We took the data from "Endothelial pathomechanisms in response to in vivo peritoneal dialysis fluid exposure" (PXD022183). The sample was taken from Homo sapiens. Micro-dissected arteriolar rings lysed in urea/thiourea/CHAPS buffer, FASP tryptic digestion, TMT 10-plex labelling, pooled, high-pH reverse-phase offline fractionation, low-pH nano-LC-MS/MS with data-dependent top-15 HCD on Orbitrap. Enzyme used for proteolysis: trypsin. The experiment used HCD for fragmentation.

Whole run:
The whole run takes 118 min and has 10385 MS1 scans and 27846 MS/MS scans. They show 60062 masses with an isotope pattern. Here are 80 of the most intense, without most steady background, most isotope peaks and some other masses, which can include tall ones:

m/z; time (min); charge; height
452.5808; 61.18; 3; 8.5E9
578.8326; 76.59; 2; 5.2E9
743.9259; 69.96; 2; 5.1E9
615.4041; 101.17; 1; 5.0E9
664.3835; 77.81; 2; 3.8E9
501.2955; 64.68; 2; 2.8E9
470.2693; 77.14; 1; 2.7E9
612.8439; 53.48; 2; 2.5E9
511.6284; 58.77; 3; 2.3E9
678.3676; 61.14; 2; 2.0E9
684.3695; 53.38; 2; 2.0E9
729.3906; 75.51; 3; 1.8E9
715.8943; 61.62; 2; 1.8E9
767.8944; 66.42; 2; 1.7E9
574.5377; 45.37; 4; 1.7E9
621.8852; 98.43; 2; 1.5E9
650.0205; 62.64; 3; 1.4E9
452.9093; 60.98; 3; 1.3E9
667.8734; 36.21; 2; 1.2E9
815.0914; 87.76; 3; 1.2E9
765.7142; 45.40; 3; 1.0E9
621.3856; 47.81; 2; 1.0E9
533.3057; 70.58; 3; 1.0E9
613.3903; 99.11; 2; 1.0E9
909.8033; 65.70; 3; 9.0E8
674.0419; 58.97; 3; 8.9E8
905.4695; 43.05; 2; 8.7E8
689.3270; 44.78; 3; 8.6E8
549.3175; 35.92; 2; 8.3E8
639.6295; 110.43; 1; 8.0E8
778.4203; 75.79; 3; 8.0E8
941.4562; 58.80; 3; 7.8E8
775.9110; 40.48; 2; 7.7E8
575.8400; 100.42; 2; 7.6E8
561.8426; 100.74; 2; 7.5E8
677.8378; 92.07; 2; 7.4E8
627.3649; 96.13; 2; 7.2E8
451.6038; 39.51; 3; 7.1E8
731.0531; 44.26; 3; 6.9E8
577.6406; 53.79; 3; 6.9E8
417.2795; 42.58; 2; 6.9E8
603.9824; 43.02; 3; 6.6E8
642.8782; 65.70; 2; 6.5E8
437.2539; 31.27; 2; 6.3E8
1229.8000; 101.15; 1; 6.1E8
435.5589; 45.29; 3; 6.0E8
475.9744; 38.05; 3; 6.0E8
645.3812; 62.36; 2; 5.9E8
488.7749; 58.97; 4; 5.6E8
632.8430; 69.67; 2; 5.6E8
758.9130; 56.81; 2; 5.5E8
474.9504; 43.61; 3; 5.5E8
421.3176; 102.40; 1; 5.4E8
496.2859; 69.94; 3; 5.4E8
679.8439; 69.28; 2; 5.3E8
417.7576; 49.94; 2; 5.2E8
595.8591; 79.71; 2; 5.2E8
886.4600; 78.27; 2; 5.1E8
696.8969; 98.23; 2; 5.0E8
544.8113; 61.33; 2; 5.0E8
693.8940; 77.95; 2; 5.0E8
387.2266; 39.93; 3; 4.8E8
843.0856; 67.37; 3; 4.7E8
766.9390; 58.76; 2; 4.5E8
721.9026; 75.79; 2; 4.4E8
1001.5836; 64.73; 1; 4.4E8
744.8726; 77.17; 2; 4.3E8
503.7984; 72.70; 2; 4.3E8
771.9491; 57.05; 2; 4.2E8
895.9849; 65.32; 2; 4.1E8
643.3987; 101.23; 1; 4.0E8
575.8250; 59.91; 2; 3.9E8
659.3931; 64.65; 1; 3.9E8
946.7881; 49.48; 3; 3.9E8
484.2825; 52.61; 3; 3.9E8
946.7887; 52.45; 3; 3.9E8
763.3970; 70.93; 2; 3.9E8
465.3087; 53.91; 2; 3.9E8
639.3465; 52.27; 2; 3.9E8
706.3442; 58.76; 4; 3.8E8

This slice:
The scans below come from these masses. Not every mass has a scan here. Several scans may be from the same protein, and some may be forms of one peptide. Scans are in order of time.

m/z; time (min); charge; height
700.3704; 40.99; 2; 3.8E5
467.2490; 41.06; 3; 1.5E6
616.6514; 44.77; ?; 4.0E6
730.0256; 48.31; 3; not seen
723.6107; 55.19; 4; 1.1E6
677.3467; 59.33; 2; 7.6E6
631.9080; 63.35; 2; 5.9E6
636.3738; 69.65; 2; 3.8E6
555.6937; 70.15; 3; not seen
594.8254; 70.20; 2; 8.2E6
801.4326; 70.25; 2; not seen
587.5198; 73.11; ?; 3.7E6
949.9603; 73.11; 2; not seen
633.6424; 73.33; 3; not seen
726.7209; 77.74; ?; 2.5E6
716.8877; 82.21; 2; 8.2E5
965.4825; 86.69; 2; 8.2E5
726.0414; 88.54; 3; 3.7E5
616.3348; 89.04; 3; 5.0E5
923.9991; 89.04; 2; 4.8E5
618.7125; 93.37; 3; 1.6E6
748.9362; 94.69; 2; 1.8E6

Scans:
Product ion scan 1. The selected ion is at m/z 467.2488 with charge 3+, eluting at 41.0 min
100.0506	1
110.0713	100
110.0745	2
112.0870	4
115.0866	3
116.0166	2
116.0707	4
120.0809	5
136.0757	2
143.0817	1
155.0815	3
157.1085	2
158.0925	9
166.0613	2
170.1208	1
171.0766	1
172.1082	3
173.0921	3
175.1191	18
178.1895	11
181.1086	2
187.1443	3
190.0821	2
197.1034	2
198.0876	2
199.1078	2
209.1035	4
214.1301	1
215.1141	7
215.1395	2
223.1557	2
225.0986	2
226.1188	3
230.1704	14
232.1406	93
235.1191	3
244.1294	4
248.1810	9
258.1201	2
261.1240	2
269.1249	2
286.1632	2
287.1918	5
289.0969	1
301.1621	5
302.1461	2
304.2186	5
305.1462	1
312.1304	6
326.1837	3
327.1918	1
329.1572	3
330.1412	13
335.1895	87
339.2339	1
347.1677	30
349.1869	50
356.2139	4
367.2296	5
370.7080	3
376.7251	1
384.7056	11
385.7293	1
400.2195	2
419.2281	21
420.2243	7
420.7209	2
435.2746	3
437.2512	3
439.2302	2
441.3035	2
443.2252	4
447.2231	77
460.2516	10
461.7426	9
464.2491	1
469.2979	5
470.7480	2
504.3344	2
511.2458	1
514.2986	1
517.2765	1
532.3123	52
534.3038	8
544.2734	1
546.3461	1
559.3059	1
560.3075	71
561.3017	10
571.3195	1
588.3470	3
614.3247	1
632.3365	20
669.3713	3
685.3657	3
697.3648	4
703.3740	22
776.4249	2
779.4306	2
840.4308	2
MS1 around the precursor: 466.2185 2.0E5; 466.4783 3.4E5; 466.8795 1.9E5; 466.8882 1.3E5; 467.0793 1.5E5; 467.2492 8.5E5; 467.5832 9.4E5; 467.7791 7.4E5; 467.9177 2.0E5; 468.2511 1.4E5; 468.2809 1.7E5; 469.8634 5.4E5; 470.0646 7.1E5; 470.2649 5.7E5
Top hit: (tmt)-GC(cam)LHAATLN(deam)GR 99%
From: Chondroitin sulfate proteoglycan 4 (CSPG4, Q6UVK1)
Peak labels:
110.0713  imm(H)
232.1406  y2
447.2231  b2
560.3075  b3
532.3123  a3
349.1869  b4 2+
347.1677  y3
703.3740  y7
419.2281  a2
632.3365  y6
175.1191  y1
230.1704  tag ion
330.1412  y3-NH3
384.7056  b5 2+
561.3017  y5
460.2516  y4
158.0925  y1-NH3
461.7426  b7-H2O 2+
420.2243  b6 2+
215.1141  y2-NH3
287.1918  b1
443.2252  y4-NH3
244.1294  internal-AAT
209.1035  internal-HA
697.3648  b4
112.0870  imm(R-NH3)
329.1572  y3-H2O
226.1188  internal-AAT-H2O
115.0866  internal-AA-CO
187.1443  internal-TL-CO
173.0921  internal-AT
669.3713  a4
155.0815  internal-AT-H2O
685.3657  y7-H2O
470.7480  b7 2+
420.7209  y8 2+
840.4308  y8
157.1085  y1-H2O
215.1395  internal-TL
181.1086  internal-HA-CO
214.1301  y2-H2O
544.2734  y5-NH3
614.3247  y6-H2O
143.0817  internal-AA

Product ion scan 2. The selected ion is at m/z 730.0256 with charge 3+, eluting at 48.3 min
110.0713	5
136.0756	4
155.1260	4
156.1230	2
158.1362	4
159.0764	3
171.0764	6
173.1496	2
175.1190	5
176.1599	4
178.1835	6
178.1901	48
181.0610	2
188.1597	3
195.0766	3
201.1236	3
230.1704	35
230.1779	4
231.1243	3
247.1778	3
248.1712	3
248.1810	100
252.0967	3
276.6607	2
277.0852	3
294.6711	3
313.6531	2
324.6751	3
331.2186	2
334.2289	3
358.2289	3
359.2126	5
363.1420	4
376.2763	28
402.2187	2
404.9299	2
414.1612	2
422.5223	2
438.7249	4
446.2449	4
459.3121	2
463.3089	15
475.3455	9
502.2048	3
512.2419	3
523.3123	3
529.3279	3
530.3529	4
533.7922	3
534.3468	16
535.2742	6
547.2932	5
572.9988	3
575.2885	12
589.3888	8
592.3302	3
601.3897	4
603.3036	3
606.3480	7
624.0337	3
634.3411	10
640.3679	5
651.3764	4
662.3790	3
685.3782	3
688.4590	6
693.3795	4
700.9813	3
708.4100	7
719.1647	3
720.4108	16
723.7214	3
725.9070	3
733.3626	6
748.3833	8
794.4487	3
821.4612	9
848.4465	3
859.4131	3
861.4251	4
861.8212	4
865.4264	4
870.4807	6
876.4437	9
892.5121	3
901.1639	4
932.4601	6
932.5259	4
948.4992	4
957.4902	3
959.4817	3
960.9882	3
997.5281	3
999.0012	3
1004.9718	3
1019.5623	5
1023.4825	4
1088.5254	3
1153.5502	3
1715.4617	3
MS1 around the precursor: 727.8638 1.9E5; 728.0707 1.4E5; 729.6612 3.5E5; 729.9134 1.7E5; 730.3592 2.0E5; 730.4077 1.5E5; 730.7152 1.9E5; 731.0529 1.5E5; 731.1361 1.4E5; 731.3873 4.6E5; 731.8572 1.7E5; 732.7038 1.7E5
Top hit: (tmt)-SW(diox)VNQM(ox)ESQTGEASK(tmt) 90%
From: Ras GTPase-activating-like protein IQGAP1 (IQGAP1, P46940)
Peak labels:
230.1704  tag ion
376.2763  y1
720.4108  y5
534.3468  y3
463.3089  y2
634.3411  b3
821.4612  y6
876.4437  b5
748.3833  b4
606.3480  a3
535.2742  b2
1023.4825  b6
959.4817  b6-CH4SO
848.4465  a5
859.4131  b5-NH3
1088.5254  b7-CH4SO

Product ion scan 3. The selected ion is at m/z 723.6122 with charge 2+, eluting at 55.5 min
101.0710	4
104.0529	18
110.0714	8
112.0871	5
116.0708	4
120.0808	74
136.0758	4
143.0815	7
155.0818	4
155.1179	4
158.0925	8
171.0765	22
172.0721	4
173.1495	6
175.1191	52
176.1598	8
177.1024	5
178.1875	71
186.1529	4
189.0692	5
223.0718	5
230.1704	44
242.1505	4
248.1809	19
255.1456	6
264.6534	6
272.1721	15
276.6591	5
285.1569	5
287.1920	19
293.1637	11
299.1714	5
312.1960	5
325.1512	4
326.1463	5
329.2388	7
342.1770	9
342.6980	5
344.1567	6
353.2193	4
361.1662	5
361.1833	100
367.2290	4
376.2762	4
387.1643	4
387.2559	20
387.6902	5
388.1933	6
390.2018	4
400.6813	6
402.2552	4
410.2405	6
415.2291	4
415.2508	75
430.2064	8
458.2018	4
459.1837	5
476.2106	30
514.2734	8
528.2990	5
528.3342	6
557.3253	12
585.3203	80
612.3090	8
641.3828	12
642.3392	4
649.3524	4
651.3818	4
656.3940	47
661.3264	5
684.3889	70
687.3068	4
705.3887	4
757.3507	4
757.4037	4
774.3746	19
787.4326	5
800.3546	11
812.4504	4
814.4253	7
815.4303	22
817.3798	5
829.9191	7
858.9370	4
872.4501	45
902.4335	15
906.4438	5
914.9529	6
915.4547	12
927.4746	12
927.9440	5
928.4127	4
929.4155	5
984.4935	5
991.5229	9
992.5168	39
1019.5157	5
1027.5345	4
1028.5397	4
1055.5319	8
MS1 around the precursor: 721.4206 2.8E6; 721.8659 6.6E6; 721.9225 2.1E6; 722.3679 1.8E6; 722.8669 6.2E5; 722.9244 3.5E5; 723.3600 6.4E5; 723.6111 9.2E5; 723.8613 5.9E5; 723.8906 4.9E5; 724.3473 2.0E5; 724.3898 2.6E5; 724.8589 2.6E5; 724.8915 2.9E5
Top hit: unidentified

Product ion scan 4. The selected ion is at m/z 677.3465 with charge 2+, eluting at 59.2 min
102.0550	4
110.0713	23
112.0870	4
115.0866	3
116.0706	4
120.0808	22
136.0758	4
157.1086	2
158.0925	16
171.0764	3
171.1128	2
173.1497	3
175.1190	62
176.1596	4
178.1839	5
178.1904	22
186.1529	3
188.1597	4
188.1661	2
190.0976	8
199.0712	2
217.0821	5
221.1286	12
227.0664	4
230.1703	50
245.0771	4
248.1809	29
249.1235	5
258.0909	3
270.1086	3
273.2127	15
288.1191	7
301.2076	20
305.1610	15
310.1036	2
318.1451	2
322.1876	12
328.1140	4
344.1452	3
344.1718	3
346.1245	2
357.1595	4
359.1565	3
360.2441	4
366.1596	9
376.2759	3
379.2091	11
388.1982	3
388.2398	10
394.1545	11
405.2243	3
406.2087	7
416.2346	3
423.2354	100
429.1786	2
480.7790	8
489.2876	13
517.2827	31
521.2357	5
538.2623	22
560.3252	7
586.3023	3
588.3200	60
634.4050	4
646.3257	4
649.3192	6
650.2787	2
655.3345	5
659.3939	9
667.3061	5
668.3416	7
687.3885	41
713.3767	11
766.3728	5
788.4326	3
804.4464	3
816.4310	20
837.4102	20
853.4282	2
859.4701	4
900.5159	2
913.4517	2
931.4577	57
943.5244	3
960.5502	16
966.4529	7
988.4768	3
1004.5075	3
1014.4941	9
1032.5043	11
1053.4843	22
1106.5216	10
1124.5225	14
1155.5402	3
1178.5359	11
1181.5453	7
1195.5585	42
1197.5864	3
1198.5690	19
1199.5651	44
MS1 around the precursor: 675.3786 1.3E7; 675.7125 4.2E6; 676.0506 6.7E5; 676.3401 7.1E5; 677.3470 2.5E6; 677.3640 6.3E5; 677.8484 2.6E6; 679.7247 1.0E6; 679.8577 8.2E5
Top hit: (tmt)-ASEAVEDTFR 99%
From: Chondroitin sulfate proteoglycan 4 (CSPG4, Q6UVK1)
Peak labels:
423.2354  y3
175.1190  y1
588.3200  b4
931.4577  b7
230.1703  tag ion
687.3885  b5
517.2827  b3
1053.4843  y9
120.0808  imm(F)
538.2623  y4
837.4102  y7
301.2076  b1
816.4310  b6
158.0925  y1-NH3
273.2127  a1
305.1610  y2-NH3
489.2876  a3
221.1286  internal-TF-CO
322.1876  y2
1032.5043  b8
388.2398  b2
659.3939  a5
1014.4941  b8-H2O
560.3252  a4
668.3416  p-H2O 2+
406.2087  y3-NH3
966.4529  y8
288.1191  internal-SEA
249.1235  internal-TF
667.3061  y5
217.0821  internal-SE
766.3728  y6
521.2357  y4-NH3
328.1140  internal-EDT-H2O
102.0550  imm(E)
112.0870  imm(R-NH3)
245.0771  internal-ED
227.0664  internal-ED-H2O
360.2441  a2
405.2243  y3-H2O
270.1086  internal-SEA-H2O
788.4326  a6
1004.5075  a8
344.1452  internal-VED
650.2787  y5-NH3
157.1086  y1-H2O
199.0712  internal-SE-H2O
171.1128  internal-AV
913.4517  b7-H2O
346.1245  internal-EDT

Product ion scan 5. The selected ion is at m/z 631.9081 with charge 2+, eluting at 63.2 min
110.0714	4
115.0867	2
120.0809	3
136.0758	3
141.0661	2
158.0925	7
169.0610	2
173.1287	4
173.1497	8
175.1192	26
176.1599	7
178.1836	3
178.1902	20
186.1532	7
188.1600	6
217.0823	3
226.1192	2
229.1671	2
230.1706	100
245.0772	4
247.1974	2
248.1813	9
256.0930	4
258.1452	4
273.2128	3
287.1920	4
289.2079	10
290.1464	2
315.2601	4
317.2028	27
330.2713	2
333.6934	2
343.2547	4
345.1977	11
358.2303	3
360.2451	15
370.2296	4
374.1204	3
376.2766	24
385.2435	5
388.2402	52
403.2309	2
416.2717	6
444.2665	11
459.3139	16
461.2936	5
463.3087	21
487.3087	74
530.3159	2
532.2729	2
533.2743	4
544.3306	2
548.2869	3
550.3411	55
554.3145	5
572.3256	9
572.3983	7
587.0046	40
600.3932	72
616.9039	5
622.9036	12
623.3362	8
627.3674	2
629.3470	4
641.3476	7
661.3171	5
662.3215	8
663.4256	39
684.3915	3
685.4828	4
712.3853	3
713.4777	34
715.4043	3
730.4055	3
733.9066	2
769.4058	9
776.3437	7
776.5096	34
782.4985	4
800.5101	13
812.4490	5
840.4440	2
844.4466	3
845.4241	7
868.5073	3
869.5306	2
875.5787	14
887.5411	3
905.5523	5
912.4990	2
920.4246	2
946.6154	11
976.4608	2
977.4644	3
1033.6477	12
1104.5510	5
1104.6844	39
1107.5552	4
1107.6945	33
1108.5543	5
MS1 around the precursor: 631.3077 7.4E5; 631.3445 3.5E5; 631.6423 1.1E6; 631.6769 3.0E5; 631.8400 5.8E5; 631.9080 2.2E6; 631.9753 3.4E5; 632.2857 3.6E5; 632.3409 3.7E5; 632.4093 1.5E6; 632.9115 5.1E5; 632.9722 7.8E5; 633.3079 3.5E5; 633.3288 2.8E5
Top hit: (tmt)-SAVLISSK(tmt) 99%
From: Trifunctional enzyme subunit alpha, mitochondrial (HADHA, P40939)
Peak labels:
230.1706  tag ion
487.3087  b3
600.3932  b4
550.3411  y3
388.2402  b2
663.4256  y4
776.5096  y5
713.4777  b5
317.2028  b1
376.2766  y1
463.3087  y2
459.3139  a3
360.2451  a2
875.5787  y6
800.5101  b6
622.9036  p-H2O 2+
946.6154  y7
289.2079  a1
572.3983  a4
685.4828  a5
370.2296  b2-H2O
782.4985  b6-H2O
887.5411  b7
869.5306  b7-H2O

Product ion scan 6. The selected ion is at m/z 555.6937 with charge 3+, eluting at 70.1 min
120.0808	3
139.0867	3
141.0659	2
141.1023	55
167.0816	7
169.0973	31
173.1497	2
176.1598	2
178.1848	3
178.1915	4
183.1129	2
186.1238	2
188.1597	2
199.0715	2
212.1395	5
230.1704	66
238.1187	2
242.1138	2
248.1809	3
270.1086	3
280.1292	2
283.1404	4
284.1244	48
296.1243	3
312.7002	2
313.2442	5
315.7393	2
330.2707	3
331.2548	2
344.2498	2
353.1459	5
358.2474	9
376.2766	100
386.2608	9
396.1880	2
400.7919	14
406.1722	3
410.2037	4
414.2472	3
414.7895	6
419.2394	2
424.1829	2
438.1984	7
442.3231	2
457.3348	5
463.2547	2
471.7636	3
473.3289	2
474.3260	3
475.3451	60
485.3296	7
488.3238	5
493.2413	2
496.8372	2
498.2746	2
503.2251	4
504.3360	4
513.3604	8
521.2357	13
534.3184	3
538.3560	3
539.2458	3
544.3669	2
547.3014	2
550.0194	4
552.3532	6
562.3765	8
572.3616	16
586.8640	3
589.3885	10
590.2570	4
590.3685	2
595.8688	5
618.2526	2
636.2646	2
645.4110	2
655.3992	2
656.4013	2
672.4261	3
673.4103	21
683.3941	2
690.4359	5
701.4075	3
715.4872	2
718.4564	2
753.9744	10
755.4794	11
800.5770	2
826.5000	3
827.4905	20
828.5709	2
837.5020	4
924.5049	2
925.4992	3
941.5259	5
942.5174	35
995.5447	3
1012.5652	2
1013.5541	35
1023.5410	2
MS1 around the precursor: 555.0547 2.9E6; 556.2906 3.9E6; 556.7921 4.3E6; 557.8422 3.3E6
Top hit: (tmt)-K(tmt)AGIFQSVK(tmt) 99%
From: Cytochrome c oxidase subunit 6C (COX6C, P09669)
Peak labels:
376.2766  y1
230.1704  tag ion
475.3451  y2
673.4103  y4-NH3
358.2474  b3 2+
562.3765  y3
552.3532  b6 2+
414.7895  b4 2+
488.3238  b5 2+
690.4359  y4
595.8688  b7 2+
457.3348  y2-H2O
837.5020  y5
550.0194  p-NH3 3+
586.8640  b7-H2O 2+
120.0808  imm(F)
672.4261  y4-H2O
715.4872  b3
544.3669  y3-H2O
800.5770  a4
828.5709  b4

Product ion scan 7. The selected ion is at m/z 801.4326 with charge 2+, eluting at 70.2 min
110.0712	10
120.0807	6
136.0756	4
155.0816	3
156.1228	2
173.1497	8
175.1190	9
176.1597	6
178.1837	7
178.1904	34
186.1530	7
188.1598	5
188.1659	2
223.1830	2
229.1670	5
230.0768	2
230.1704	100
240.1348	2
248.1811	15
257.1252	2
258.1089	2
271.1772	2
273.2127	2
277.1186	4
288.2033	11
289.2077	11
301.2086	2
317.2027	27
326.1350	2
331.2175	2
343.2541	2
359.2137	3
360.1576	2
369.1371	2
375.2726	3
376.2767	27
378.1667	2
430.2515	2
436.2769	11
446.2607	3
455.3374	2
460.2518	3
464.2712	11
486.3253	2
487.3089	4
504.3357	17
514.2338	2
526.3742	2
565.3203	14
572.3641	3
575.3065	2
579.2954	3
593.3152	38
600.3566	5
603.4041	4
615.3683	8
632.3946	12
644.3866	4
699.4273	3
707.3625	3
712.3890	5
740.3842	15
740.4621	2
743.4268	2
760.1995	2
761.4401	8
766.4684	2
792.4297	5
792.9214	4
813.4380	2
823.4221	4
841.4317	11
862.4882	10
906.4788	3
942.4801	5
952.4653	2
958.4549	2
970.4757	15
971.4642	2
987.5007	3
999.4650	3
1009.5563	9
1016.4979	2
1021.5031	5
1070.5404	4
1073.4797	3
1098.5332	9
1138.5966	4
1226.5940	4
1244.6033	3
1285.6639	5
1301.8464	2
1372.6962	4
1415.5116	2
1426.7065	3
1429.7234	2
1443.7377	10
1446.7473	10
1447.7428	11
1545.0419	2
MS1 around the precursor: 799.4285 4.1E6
Top hit: (tmt)-SFEFTEQQK(tmt) 99%
From: Medium-chain specific acyl-CoA dehydrogenase, mitochondrial (ACADM, P11310)
Peak labels:
230.1704  tag ion
593.3152  b3
376.2767  y1
317.2027  b1
504.3357  y2
740.3842  b4
970.4757  b6
565.3203  a3
632.3946  y3
841.4317  b5
289.2077  a1
436.2769  a2
464.2712  b2
862.4882  y5
1009.5563  y6
1098.5332  b7
761.4401  y4
615.3683  y3-NH3
120.0807  imm(F)
942.4801  a6
712.3890  a4
1285.6639  y8
792.4297  p-H2O 2+
1138.5966  y7
792.9214  p-NH3 2+
1226.5940  b8
1070.5404  a7
823.4221  b5-H2O
277.1186  internal-FE
487.3089  y2-NH3
446.2607  b2-H2O
258.1089  internal-EQ
813.4380  a5
743.4268  y4-H2O
378.1667  internal-EFT
575.3065  b3-H2O
952.4653  b6-H2O
486.3253  y2-H2O
257.1252  internal-QQ
360.1576  internal-EFT-H2O

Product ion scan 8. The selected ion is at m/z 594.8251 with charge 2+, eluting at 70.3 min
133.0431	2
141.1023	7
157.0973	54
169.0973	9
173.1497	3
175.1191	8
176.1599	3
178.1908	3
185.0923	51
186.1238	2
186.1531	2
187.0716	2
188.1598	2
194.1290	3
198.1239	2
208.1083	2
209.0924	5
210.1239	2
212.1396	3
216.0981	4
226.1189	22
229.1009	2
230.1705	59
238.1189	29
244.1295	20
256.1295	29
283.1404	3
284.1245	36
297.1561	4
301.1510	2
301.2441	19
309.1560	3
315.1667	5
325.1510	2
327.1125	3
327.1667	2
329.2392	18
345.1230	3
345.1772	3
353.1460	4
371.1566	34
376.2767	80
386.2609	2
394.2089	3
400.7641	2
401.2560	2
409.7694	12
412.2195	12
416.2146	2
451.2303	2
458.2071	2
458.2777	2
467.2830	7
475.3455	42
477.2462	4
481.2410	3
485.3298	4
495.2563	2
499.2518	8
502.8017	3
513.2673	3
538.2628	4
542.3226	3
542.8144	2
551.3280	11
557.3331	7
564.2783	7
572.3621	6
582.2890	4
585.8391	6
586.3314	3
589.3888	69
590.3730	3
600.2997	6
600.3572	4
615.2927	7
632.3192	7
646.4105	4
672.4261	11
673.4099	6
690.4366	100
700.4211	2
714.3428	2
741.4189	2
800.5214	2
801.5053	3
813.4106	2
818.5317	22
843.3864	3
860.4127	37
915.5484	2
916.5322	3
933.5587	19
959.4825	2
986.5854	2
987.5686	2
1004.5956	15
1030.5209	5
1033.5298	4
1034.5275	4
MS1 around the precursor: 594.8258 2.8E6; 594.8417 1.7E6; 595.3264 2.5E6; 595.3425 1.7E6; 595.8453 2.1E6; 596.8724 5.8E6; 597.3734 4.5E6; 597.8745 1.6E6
Top hit: (tmt)-VPMPSC(cam)LR 85%
From: Chondroitin sulfate proteoglycan 4 (CSPG4, Q6UVK1)
Peak labels:
230.1705  tag ion
860.4127  y7
301.2441  a1
329.2392  b1
175.1191  y1
557.3331  b3
615.2927  y5-NH3
632.3192  y5
843.3864  y7-NH3
133.0431  imm(C(cam))
741.4189  b5

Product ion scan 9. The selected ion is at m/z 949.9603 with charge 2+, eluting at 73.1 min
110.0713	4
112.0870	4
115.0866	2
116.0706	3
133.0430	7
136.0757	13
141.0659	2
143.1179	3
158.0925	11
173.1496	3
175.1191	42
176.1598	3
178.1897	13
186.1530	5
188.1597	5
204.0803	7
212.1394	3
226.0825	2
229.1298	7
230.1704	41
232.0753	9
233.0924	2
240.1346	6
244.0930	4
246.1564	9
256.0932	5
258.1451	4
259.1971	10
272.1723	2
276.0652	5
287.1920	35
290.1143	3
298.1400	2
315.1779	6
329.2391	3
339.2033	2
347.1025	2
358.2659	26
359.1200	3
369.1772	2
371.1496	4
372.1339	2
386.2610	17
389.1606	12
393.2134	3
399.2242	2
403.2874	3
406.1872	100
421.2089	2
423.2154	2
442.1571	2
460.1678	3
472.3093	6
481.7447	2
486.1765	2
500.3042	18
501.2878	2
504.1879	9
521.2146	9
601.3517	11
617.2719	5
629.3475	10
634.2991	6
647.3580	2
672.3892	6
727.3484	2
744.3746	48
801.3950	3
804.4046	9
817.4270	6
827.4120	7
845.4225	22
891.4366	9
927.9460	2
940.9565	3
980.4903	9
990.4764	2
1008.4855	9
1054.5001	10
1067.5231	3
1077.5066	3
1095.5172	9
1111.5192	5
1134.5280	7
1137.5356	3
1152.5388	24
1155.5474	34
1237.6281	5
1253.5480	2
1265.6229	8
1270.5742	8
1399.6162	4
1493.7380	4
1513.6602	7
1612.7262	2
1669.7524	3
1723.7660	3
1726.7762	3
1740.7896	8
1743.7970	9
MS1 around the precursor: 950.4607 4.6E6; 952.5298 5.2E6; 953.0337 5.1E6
Top hit: (tmt)-GVNEDTYSGILDC(cam)AR 99%
From: Mitochondrial glutamate carrier 1 (SLC25A22, Q9H936)
Peak labels:
406.1872  y3
744.3746  b5
175.1191  y1
230.1704  tag ion
287.1920  b1
1155.5474  y10
358.2659  a2
1152.5388  b9
845.4225  b6
500.3042  b3
386.2610  b2
136.0757  imm(Y)
389.1606  y3-NH3
158.0925  y1-NH3
601.3517  a4
629.3475  b4
259.1971  a1
1054.5001  y9
1008.4855  b7
804.4046  y7
891.4366  y8
1095.5172  b8
232.0753  internal-C(cam)A
980.4903  a7
521.2146  y4
246.1564  y2
504.1879  y4-NH3
1270.5742  y11
1265.6229  b10
1134.5280  b9-H2O
827.4120  b6-H2O
1513.6602  y13
204.0803  internal-C(cam)A-CO
133.0430  imm(C(cam))
229.1298  y2-NH3
817.4270  a6
472.3093  a3
634.2991  y5
240.1346  internal-SGI-H2O
1237.6281  a10
617.2719  y5-NH3
276.0652  internal-DC(cam)
1493.7380  b12
258.1451  internal-SGI
112.0870  imm(R-NH3)
244.0930  internal-NE
1399.6162  y12
940.9565  p-H2O 2+
1137.5356  y10-H2O
1077.5066  b8-H2O
460.1678  internal-NEDT
1067.5231  a8
359.1200  internal-NED
347.1025  internal-DC(cam)A
990.4764  b7-H2O
1253.5480  y11-NH3
1612.7262  y14
421.2089  internal-YSGI
226.0825  internal-NE-H2O
399.2242  internal-GILD
727.3484  b5-NH3

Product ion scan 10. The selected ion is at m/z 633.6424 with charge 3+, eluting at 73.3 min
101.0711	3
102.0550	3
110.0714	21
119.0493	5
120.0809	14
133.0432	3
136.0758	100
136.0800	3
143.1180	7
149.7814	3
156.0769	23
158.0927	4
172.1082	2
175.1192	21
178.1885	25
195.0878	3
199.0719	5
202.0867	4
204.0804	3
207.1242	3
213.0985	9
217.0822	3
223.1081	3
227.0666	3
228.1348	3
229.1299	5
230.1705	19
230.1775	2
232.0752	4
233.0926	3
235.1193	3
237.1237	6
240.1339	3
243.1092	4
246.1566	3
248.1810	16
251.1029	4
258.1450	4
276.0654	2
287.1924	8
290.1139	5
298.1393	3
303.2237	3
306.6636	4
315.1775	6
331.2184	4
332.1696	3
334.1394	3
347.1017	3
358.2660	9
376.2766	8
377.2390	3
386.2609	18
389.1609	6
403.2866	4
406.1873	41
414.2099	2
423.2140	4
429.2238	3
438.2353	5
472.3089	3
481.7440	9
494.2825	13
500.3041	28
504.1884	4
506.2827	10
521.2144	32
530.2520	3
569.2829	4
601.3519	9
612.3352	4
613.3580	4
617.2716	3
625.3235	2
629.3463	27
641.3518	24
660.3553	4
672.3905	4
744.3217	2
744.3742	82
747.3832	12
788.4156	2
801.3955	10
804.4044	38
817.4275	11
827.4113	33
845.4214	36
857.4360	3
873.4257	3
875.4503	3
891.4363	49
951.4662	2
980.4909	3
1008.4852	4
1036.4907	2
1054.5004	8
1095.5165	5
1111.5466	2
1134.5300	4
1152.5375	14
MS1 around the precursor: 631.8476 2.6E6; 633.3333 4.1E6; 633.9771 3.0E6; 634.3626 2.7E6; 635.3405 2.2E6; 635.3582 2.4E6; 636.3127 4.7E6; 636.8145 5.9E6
Same neutral mass as scan 9, at another charge and at about the same time. Recurring here: that scan's b9, y1, y2, y3, y4, y7, y8 and y9.
Top hit: (tmt)-GVNEDTYSGILDC(cam)AR 99%
From: Mitochondrial glutamate carrier 1 (SLC25A22, Q9H936)
Peak labels:
136.0758  imm(Y)
744.3742  b5
891.4363  y8
406.1873  y3
804.4044  y7
845.4214  b6
827.4113  b6-H2O
521.2144  y4
500.3041  b3
629.3463  b4
175.1192  y1
230.1705  tag ion
386.2609  b2
1152.5375  b9
747.3832  y6
817.4275  a6
601.3519  a4
358.2660  a2
287.1924  b1
1054.5004  y9
389.1609  y3-NH3
199.0719  internal-DT-H2O
229.1299  y2-NH3
1095.5165  b8
258.1450  internal-SGI
1134.5300  b9-H2O
158.0927  y1-NH3
251.1029  internal-YS
504.1884  y4-NH3
1008.4852  b7
232.0752  internal-C(cam)A
223.1081  internal-YS-CO
133.0432  imm(C(cam))
980.4909  a7
472.3089  a3
102.0550  imm(E)
873.4257  y8-H2O
347.1017  internal-DC(cam)A
617.2716  y5-NH3
204.0804  internal-C(cam)A-CO
217.0822  internal-DT
246.1566  y2
240.1339  internal-SGI-H2O
233.0926  internal-YS-H2O
276.0654  internal-DC(cam)
1036.4907  y9-H2O

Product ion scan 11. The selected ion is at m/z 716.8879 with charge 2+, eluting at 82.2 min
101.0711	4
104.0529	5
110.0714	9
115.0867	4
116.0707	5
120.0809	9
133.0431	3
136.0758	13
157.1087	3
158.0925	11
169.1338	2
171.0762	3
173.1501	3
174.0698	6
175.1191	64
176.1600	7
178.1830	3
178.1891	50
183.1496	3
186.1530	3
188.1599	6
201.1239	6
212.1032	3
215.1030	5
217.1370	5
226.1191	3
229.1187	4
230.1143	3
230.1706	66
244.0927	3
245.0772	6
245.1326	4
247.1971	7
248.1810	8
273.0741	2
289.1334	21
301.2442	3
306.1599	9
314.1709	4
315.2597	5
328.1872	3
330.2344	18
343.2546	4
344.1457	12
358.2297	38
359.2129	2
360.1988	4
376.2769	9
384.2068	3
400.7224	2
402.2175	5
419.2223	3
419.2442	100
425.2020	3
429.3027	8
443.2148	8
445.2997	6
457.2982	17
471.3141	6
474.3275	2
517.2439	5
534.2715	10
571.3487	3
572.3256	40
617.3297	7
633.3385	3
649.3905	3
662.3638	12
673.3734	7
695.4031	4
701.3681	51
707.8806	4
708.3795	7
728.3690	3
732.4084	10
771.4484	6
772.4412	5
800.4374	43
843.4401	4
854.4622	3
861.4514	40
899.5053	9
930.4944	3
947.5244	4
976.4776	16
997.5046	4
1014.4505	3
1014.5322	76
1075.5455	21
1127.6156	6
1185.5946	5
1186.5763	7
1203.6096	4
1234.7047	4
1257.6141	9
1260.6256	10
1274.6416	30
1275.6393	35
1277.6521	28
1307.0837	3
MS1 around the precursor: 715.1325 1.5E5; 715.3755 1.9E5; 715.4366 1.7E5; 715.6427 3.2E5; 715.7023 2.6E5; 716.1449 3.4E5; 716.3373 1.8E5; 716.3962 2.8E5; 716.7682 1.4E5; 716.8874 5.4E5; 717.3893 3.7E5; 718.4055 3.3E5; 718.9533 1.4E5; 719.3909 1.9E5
Top hit: (tmt)-QVDEVVDIMR 99%
From: Vesicle-associated membrane protein 2 (VAMP2, P63027) (or a close relative)
Peak labels:
419.2442  y3
1014.5322  b7
230.1706  tag ion
175.1191  y1
701.3681  b4
800.4374  b5
572.3256  b3
861.4514  y7
358.2297  b1
1075.5455  y9
289.1334  y2-NH3
330.2344  a1
457.2982  b2
976.4776  y8
344.1457  internal-VDE
158.0925  y1-NH3
732.4084  y6
534.2715  y4
306.1599  y2
899.5053  b6
443.2148  internal-VDEV
429.3027  a2
673.3734  a4
708.3795  p-NH3 2+
1127.6156  b8
201.1239  internal-EV-CO
245.0772  internal-DE
104.0529  imm(M)
402.2175  y3-NH3
517.2439  y4-NH3
215.1030  internal-VD
772.4412  a5
217.1370  internal-IM-CO
101.0711  imm(Q)
314.1709  internal-VVD
245.1326  internal-IM
843.4401  y7-H2O
707.8806  p-H2O 2+
229.1187  internal-EV
997.5046  b7-NH3
633.3385  y5
328.1872  internal-EVV
157.1087  y1-H2O

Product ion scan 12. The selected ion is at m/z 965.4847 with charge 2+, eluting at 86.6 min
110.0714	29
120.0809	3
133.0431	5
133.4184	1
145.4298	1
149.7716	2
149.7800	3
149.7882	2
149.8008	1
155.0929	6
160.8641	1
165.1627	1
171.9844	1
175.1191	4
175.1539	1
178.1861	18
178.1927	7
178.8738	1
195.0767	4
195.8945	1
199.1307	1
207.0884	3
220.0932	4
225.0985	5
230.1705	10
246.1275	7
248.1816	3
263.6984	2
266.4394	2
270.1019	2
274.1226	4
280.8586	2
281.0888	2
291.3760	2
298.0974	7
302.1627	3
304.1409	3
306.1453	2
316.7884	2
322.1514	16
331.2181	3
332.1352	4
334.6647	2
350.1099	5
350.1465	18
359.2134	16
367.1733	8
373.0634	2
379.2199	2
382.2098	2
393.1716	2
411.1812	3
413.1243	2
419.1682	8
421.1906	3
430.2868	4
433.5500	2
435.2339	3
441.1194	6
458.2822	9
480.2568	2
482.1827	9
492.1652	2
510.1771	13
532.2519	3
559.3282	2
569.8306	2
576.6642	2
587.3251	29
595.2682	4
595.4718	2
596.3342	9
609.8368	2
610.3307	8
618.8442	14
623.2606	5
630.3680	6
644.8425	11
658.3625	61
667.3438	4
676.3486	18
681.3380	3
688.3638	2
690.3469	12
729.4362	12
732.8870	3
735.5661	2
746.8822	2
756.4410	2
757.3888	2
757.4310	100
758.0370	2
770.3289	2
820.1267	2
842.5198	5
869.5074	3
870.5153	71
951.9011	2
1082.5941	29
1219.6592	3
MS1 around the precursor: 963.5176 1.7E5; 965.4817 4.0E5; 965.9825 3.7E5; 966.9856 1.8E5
Top hit: (tmt)-EVEAVIPDHC(cam)IFASN 99%
From: Trifunctional enzyme subunit alpha, mitochondrial (HADHA, P40939)
Peak labels:
757.4310  b5
870.5153  b6
658.3625  b4
587.3251  b3
110.0714  imm(H)
1082.5941  b8
350.1465  internal-PDH
359.2134  b1
510.1771  internal-PDHC(cam)
690.3469  b10 2+
729.4362  a5
230.1705  tag ion
458.2822  b2
610.3307  b9 2+
298.0974  internal-HC(cam)
246.1275  internal-C(cam)I-CO
630.3680  a4
842.5198  a6
623.2606  internal-PDHC(cam)I
133.0431  imm(C(cam))
274.1226  internal-C(cam)I
220.0932  y2
430.2868  a2
421.1906  internal-C(cam)IF
331.2181  a1
681.3380  b10-H2O 2+
120.0809  imm(F)
411.1812  internal-HC(cam)I
1219.6592  b9
413.1243  internal-DHC(cam)
770.3289  internal-PDHC(cam)IF
746.8822  b11 2+
559.3282  a3
270.1019  internal-HC(cam)-CO
306.1453  internal-FAS

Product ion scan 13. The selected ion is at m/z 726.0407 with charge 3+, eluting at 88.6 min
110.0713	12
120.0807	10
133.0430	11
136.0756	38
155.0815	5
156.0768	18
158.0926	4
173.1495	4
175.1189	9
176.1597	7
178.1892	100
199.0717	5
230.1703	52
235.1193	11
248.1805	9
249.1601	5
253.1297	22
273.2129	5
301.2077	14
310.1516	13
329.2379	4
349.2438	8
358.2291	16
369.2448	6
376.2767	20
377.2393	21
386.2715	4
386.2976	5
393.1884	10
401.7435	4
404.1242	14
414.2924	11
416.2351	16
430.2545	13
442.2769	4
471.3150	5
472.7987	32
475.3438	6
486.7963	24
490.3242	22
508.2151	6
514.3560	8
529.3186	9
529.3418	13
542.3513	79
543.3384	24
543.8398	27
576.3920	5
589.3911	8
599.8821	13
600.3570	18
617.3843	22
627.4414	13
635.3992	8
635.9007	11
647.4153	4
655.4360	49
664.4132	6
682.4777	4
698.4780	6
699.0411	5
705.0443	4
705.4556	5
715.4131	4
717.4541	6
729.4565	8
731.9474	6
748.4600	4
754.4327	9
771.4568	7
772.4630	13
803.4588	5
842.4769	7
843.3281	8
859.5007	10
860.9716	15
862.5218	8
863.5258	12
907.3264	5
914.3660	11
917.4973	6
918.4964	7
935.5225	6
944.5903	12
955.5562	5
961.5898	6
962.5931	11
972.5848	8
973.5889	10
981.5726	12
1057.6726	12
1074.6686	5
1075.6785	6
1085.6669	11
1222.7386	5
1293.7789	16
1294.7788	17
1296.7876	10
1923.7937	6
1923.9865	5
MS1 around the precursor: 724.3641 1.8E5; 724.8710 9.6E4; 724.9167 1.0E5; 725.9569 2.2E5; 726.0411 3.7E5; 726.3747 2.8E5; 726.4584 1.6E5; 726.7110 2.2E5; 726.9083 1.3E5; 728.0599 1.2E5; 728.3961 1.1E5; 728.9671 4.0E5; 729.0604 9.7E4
Top hit: (tmt)-RPYGVGLLIAGYDDM(ox)GPH 99%
From: Proteasome subunit alpha type-1 (PSMA1, P25786)
Peak labels:
230.1703  tag ion
136.0756  imm(Y)
543.8398  b8 2+ isotope
486.7963  b7 2+
543.3384  b8 2+
253.1297  y2
156.0768  y1
430.2545  b6 2+
599.8821  b9 2+
310.1516  y3
944.5903  a7
110.0713  imm(H)
1057.6726  a8
914.3660  y9-CH4SO
1085.6669  b8
635.9007  b10 2+ isotope
235.1193  y2-H2O
393.1884  y4-CH4SO
859.5007  b6
973.5889  b7 isotope
972.5848  b7
843.3281  y8-CH4SO
635.3992  b10 2+
842.4769  b6-NH3
508.2151  y5-CH4SO
1923.9865  b16
907.3264  y8
955.5562  b7-NH3
401.7435  b5 2+
386.2715  b1

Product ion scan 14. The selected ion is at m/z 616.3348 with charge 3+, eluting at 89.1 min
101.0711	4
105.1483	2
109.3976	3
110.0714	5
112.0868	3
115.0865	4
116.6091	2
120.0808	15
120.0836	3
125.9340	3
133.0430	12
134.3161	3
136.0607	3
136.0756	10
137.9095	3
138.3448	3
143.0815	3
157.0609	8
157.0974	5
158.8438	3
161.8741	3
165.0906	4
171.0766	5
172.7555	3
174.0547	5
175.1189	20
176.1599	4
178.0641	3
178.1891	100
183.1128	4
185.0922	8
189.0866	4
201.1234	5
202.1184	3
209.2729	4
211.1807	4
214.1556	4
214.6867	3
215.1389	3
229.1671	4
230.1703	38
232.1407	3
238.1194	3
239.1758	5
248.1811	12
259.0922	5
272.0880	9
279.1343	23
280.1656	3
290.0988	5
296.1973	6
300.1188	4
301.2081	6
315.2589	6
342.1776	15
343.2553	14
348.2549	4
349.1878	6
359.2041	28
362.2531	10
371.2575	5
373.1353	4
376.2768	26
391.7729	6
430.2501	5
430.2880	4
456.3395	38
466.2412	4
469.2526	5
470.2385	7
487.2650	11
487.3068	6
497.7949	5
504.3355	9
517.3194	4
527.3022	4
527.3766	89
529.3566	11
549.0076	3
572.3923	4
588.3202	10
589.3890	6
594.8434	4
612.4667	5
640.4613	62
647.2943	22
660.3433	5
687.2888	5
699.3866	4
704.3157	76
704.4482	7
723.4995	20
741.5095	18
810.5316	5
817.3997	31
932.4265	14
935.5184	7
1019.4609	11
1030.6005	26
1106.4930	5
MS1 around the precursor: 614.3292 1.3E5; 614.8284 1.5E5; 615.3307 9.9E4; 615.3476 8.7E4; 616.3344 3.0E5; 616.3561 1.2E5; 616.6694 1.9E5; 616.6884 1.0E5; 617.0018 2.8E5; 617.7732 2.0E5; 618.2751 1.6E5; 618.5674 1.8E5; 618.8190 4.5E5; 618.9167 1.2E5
Top hit: (tmt)-LLALTSSDLGC(cam)QPSR 99%
From: Transmembrane protein 192 (TMEM192, Q8IY95)
Peak labels:
527.3766  b3
704.3157  y6
640.4613  b4
230.1703  tag ion
456.3395  b2
817.3997  y7
359.2041  y3
1030.6005  b8
647.2943  y5
175.1189  y1
723.4995  b5-H2O
741.5095  b5
342.1776  y3-NH3
343.2553  b1
932.4265  y8
133.0430  imm(C(cam))
1019.4609  y9
487.2650  y4
272.0880  internal-SSD-H2O
185.0922  internal-PS
470.2385  y4-NH3
315.2589  a1
157.0974  internal-PS-CO
687.2888  y6-NH3
612.4667  a4
290.0988  internal-SSD
469.2526  y4-H2O
810.5316  b6-H2O
171.0766  internal-TS-H2O
1106.4930  y10
101.0711  imm(Q)
189.0866  internal-TS
215.1389  internal-LT
112.0868  imm(R-NH3)

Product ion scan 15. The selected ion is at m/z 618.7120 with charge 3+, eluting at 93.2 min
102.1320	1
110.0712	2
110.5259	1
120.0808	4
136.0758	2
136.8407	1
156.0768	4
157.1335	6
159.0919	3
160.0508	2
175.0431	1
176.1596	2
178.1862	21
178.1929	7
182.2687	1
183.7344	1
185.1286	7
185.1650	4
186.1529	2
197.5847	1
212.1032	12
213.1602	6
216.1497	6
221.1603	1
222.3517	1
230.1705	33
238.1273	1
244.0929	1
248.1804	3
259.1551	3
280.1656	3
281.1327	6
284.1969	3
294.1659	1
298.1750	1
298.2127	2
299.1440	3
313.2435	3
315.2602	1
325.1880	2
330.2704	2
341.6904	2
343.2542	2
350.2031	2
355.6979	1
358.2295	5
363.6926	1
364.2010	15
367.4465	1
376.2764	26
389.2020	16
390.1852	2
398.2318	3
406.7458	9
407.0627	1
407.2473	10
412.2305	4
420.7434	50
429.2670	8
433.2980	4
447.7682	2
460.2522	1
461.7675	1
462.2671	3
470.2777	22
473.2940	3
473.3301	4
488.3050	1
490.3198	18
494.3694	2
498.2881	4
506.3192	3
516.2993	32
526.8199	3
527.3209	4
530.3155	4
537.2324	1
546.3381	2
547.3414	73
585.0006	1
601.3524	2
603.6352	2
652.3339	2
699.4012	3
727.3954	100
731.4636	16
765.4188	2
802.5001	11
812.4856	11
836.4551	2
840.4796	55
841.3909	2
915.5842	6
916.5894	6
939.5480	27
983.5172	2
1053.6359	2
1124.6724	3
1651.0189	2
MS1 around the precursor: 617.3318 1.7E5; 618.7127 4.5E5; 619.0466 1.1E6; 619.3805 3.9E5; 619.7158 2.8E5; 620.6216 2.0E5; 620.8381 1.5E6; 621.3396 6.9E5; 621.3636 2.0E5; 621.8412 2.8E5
Top hit: (tmt)-QASPNIVIALAGNK(tmt) 99%
From: Ras-related protein Rab-5C (RAB5C, P51148)
Peak labels:
727.3954  b5
547.3414  y3
840.4796  b6
230.1705  tag ion
516.2993  b3
939.5480  b7
376.2764  y1
490.3198  y2
731.4636  y5
212.1032  internal-PN
802.5001  y6
812.4856  a6
429.2670  b2
185.1286  internal-IA
916.5894  y7 isotope
915.5842  y7
157.1335  internal-IA-CO
213.1602  internal-IV
358.2295  b1
498.2881  b3-H2O
185.1650  internal-IV-CO
530.3155  y3-NH3
699.4012  a5
473.2940  y2-NH3
284.1969  internal-VIA
601.3524  y4-NH3
325.1880  internal-PNI
298.2127  internal-IAL
488.3050  a3

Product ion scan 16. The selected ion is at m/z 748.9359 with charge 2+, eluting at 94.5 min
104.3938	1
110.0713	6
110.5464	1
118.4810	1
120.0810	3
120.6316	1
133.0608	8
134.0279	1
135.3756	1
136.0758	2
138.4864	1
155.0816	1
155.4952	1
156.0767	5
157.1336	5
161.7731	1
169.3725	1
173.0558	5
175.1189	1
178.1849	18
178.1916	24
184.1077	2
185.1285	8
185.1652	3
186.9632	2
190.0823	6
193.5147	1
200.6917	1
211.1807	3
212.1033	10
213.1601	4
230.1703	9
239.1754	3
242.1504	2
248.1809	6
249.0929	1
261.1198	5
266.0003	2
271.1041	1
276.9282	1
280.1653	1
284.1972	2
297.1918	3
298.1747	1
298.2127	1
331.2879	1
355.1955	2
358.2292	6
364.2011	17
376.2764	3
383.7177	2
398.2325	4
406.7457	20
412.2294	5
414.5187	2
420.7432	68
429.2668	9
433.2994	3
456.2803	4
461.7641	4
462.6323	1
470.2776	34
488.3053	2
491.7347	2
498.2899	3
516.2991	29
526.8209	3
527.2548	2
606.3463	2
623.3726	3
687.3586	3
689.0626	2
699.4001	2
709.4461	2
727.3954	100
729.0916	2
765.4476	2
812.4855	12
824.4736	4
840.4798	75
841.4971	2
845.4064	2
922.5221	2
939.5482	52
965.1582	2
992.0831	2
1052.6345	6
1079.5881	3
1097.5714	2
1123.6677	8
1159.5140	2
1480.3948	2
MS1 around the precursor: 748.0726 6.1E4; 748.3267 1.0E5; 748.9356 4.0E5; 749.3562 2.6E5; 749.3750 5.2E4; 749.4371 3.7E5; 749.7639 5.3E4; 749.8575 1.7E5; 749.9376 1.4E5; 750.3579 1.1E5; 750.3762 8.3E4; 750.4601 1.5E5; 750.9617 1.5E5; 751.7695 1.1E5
Relative to scan 15, the neutral mass is about 357.26 Da lighter. Recurring here: that scan's b1, b2, b3, b5, b6 and b7. Shifted by that mass: scan 15's y2 to 133.0608 (y1 here), y3 to 190.0823 (y2 here).
Top hit: (tmt)-QASPNIVIALAGN 99%
From: Ras-related protein Rab-5C (RAB5C, P51148)
Peak labels:
727.3954  b5
840.4798  b6
939.5482  b7
516.2991  b3
812.4855  a6
212.1033  internal-PN
230.1703  tag ion
429.2668  b2
185.1285  internal-IA
133.0608  y1
1123.6677  b9
190.0823  y2
1052.6345  b8
358.2292  b1
157.1336  internal-IA-CO
173.0558  y2-NH3
261.1198  y3
213.1601  internal-IV
498.2899  b3-H2O
185.1652  internal-IV-CO
699.4001  a5
184.1077  internal-PN-CO
922.5221  b7-NH3
284.1972  internal-VIA
488.3053  a3
242.1504  internal-LAG
298.2127  internal-IAL

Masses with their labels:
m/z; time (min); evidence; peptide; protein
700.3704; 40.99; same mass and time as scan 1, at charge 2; (tmt)-GC(cam)LHAATLN(deam)GR; CSPG4
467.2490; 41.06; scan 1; (tmt)-GC(cam)LHAATLN(deam)GR; CSPG4
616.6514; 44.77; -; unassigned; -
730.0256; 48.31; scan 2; (tmt)-SW(diox)VNQM(ox)ESQTGEASK(tmt); IQGAP1
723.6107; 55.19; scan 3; unassigned; -
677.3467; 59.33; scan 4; (tmt)-ASEAVEDTFR; CSPG4
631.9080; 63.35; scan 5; (tmt)-SAVLISSK(tmt); HADHA
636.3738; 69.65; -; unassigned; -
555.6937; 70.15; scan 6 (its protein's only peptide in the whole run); (tmt)-K(tmt)AGIFQSVK(tmt); COX6C (rests on one peptide)
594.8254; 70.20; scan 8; (tmt)-VPMPSC(cam)LR; CSPG4
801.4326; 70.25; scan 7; (tmt)-SFEFTEQQK(tmt); ACADM
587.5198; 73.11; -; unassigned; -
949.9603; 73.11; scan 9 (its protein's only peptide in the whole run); (tmt)-GVNEDTYSGILDC(cam)AR; SLC25A22 (rests on one peptide)
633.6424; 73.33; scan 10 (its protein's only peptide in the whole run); (tmt)-GVNEDTYSGILDC(cam)AR; SLC25A22 (rests on one peptide)
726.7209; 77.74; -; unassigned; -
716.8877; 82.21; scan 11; (tmt)-QVDEVVDIMR; VAMP2 (or a close relative)
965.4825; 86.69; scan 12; (tmt)-EVEAVIPDHC(cam)IFASN; HADHA
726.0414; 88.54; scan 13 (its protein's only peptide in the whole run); (tmt)-RPYGVGLLIAGYDDM(ox)GPH; PSMA1 (rests on one peptide)
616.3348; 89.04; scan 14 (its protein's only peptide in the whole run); (tmt)-LLALTSSDLGC(cam)QPSR; TMEM192 (rests on one peptide)
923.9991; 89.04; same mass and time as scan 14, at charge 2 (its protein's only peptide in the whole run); (tmt)-LLALTSSDLGC(cam)QPSR; TMEM192 (rests on one peptide)
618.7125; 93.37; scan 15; (tmt)-QASPNIVIALAGNK(tmt); RAB5C
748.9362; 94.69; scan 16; (tmt)-QASPNIVIALAGN; RAB5C

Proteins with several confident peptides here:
- Scans 1, 4 and 8: 3 peptides of Chondroitin sulfate proteoglycan 4 (CSPG4, Q6UVK1). These scans cover residues 168-178, 528-535 and 865-874 of its 2322 residues.
- Scans 5 and 12: 2 peptides of Trifunctional enzyme subunit alpha, mitochondrial (HADHA, P40939). These scans cover residues 87-94 and 461-475 of its 763 residues.
- Scans 15 and 16: 2 peptides of Ras-related protein Rab-5C (RAB5C, P51148). These scans cover residues 122-135 of its 216 residues.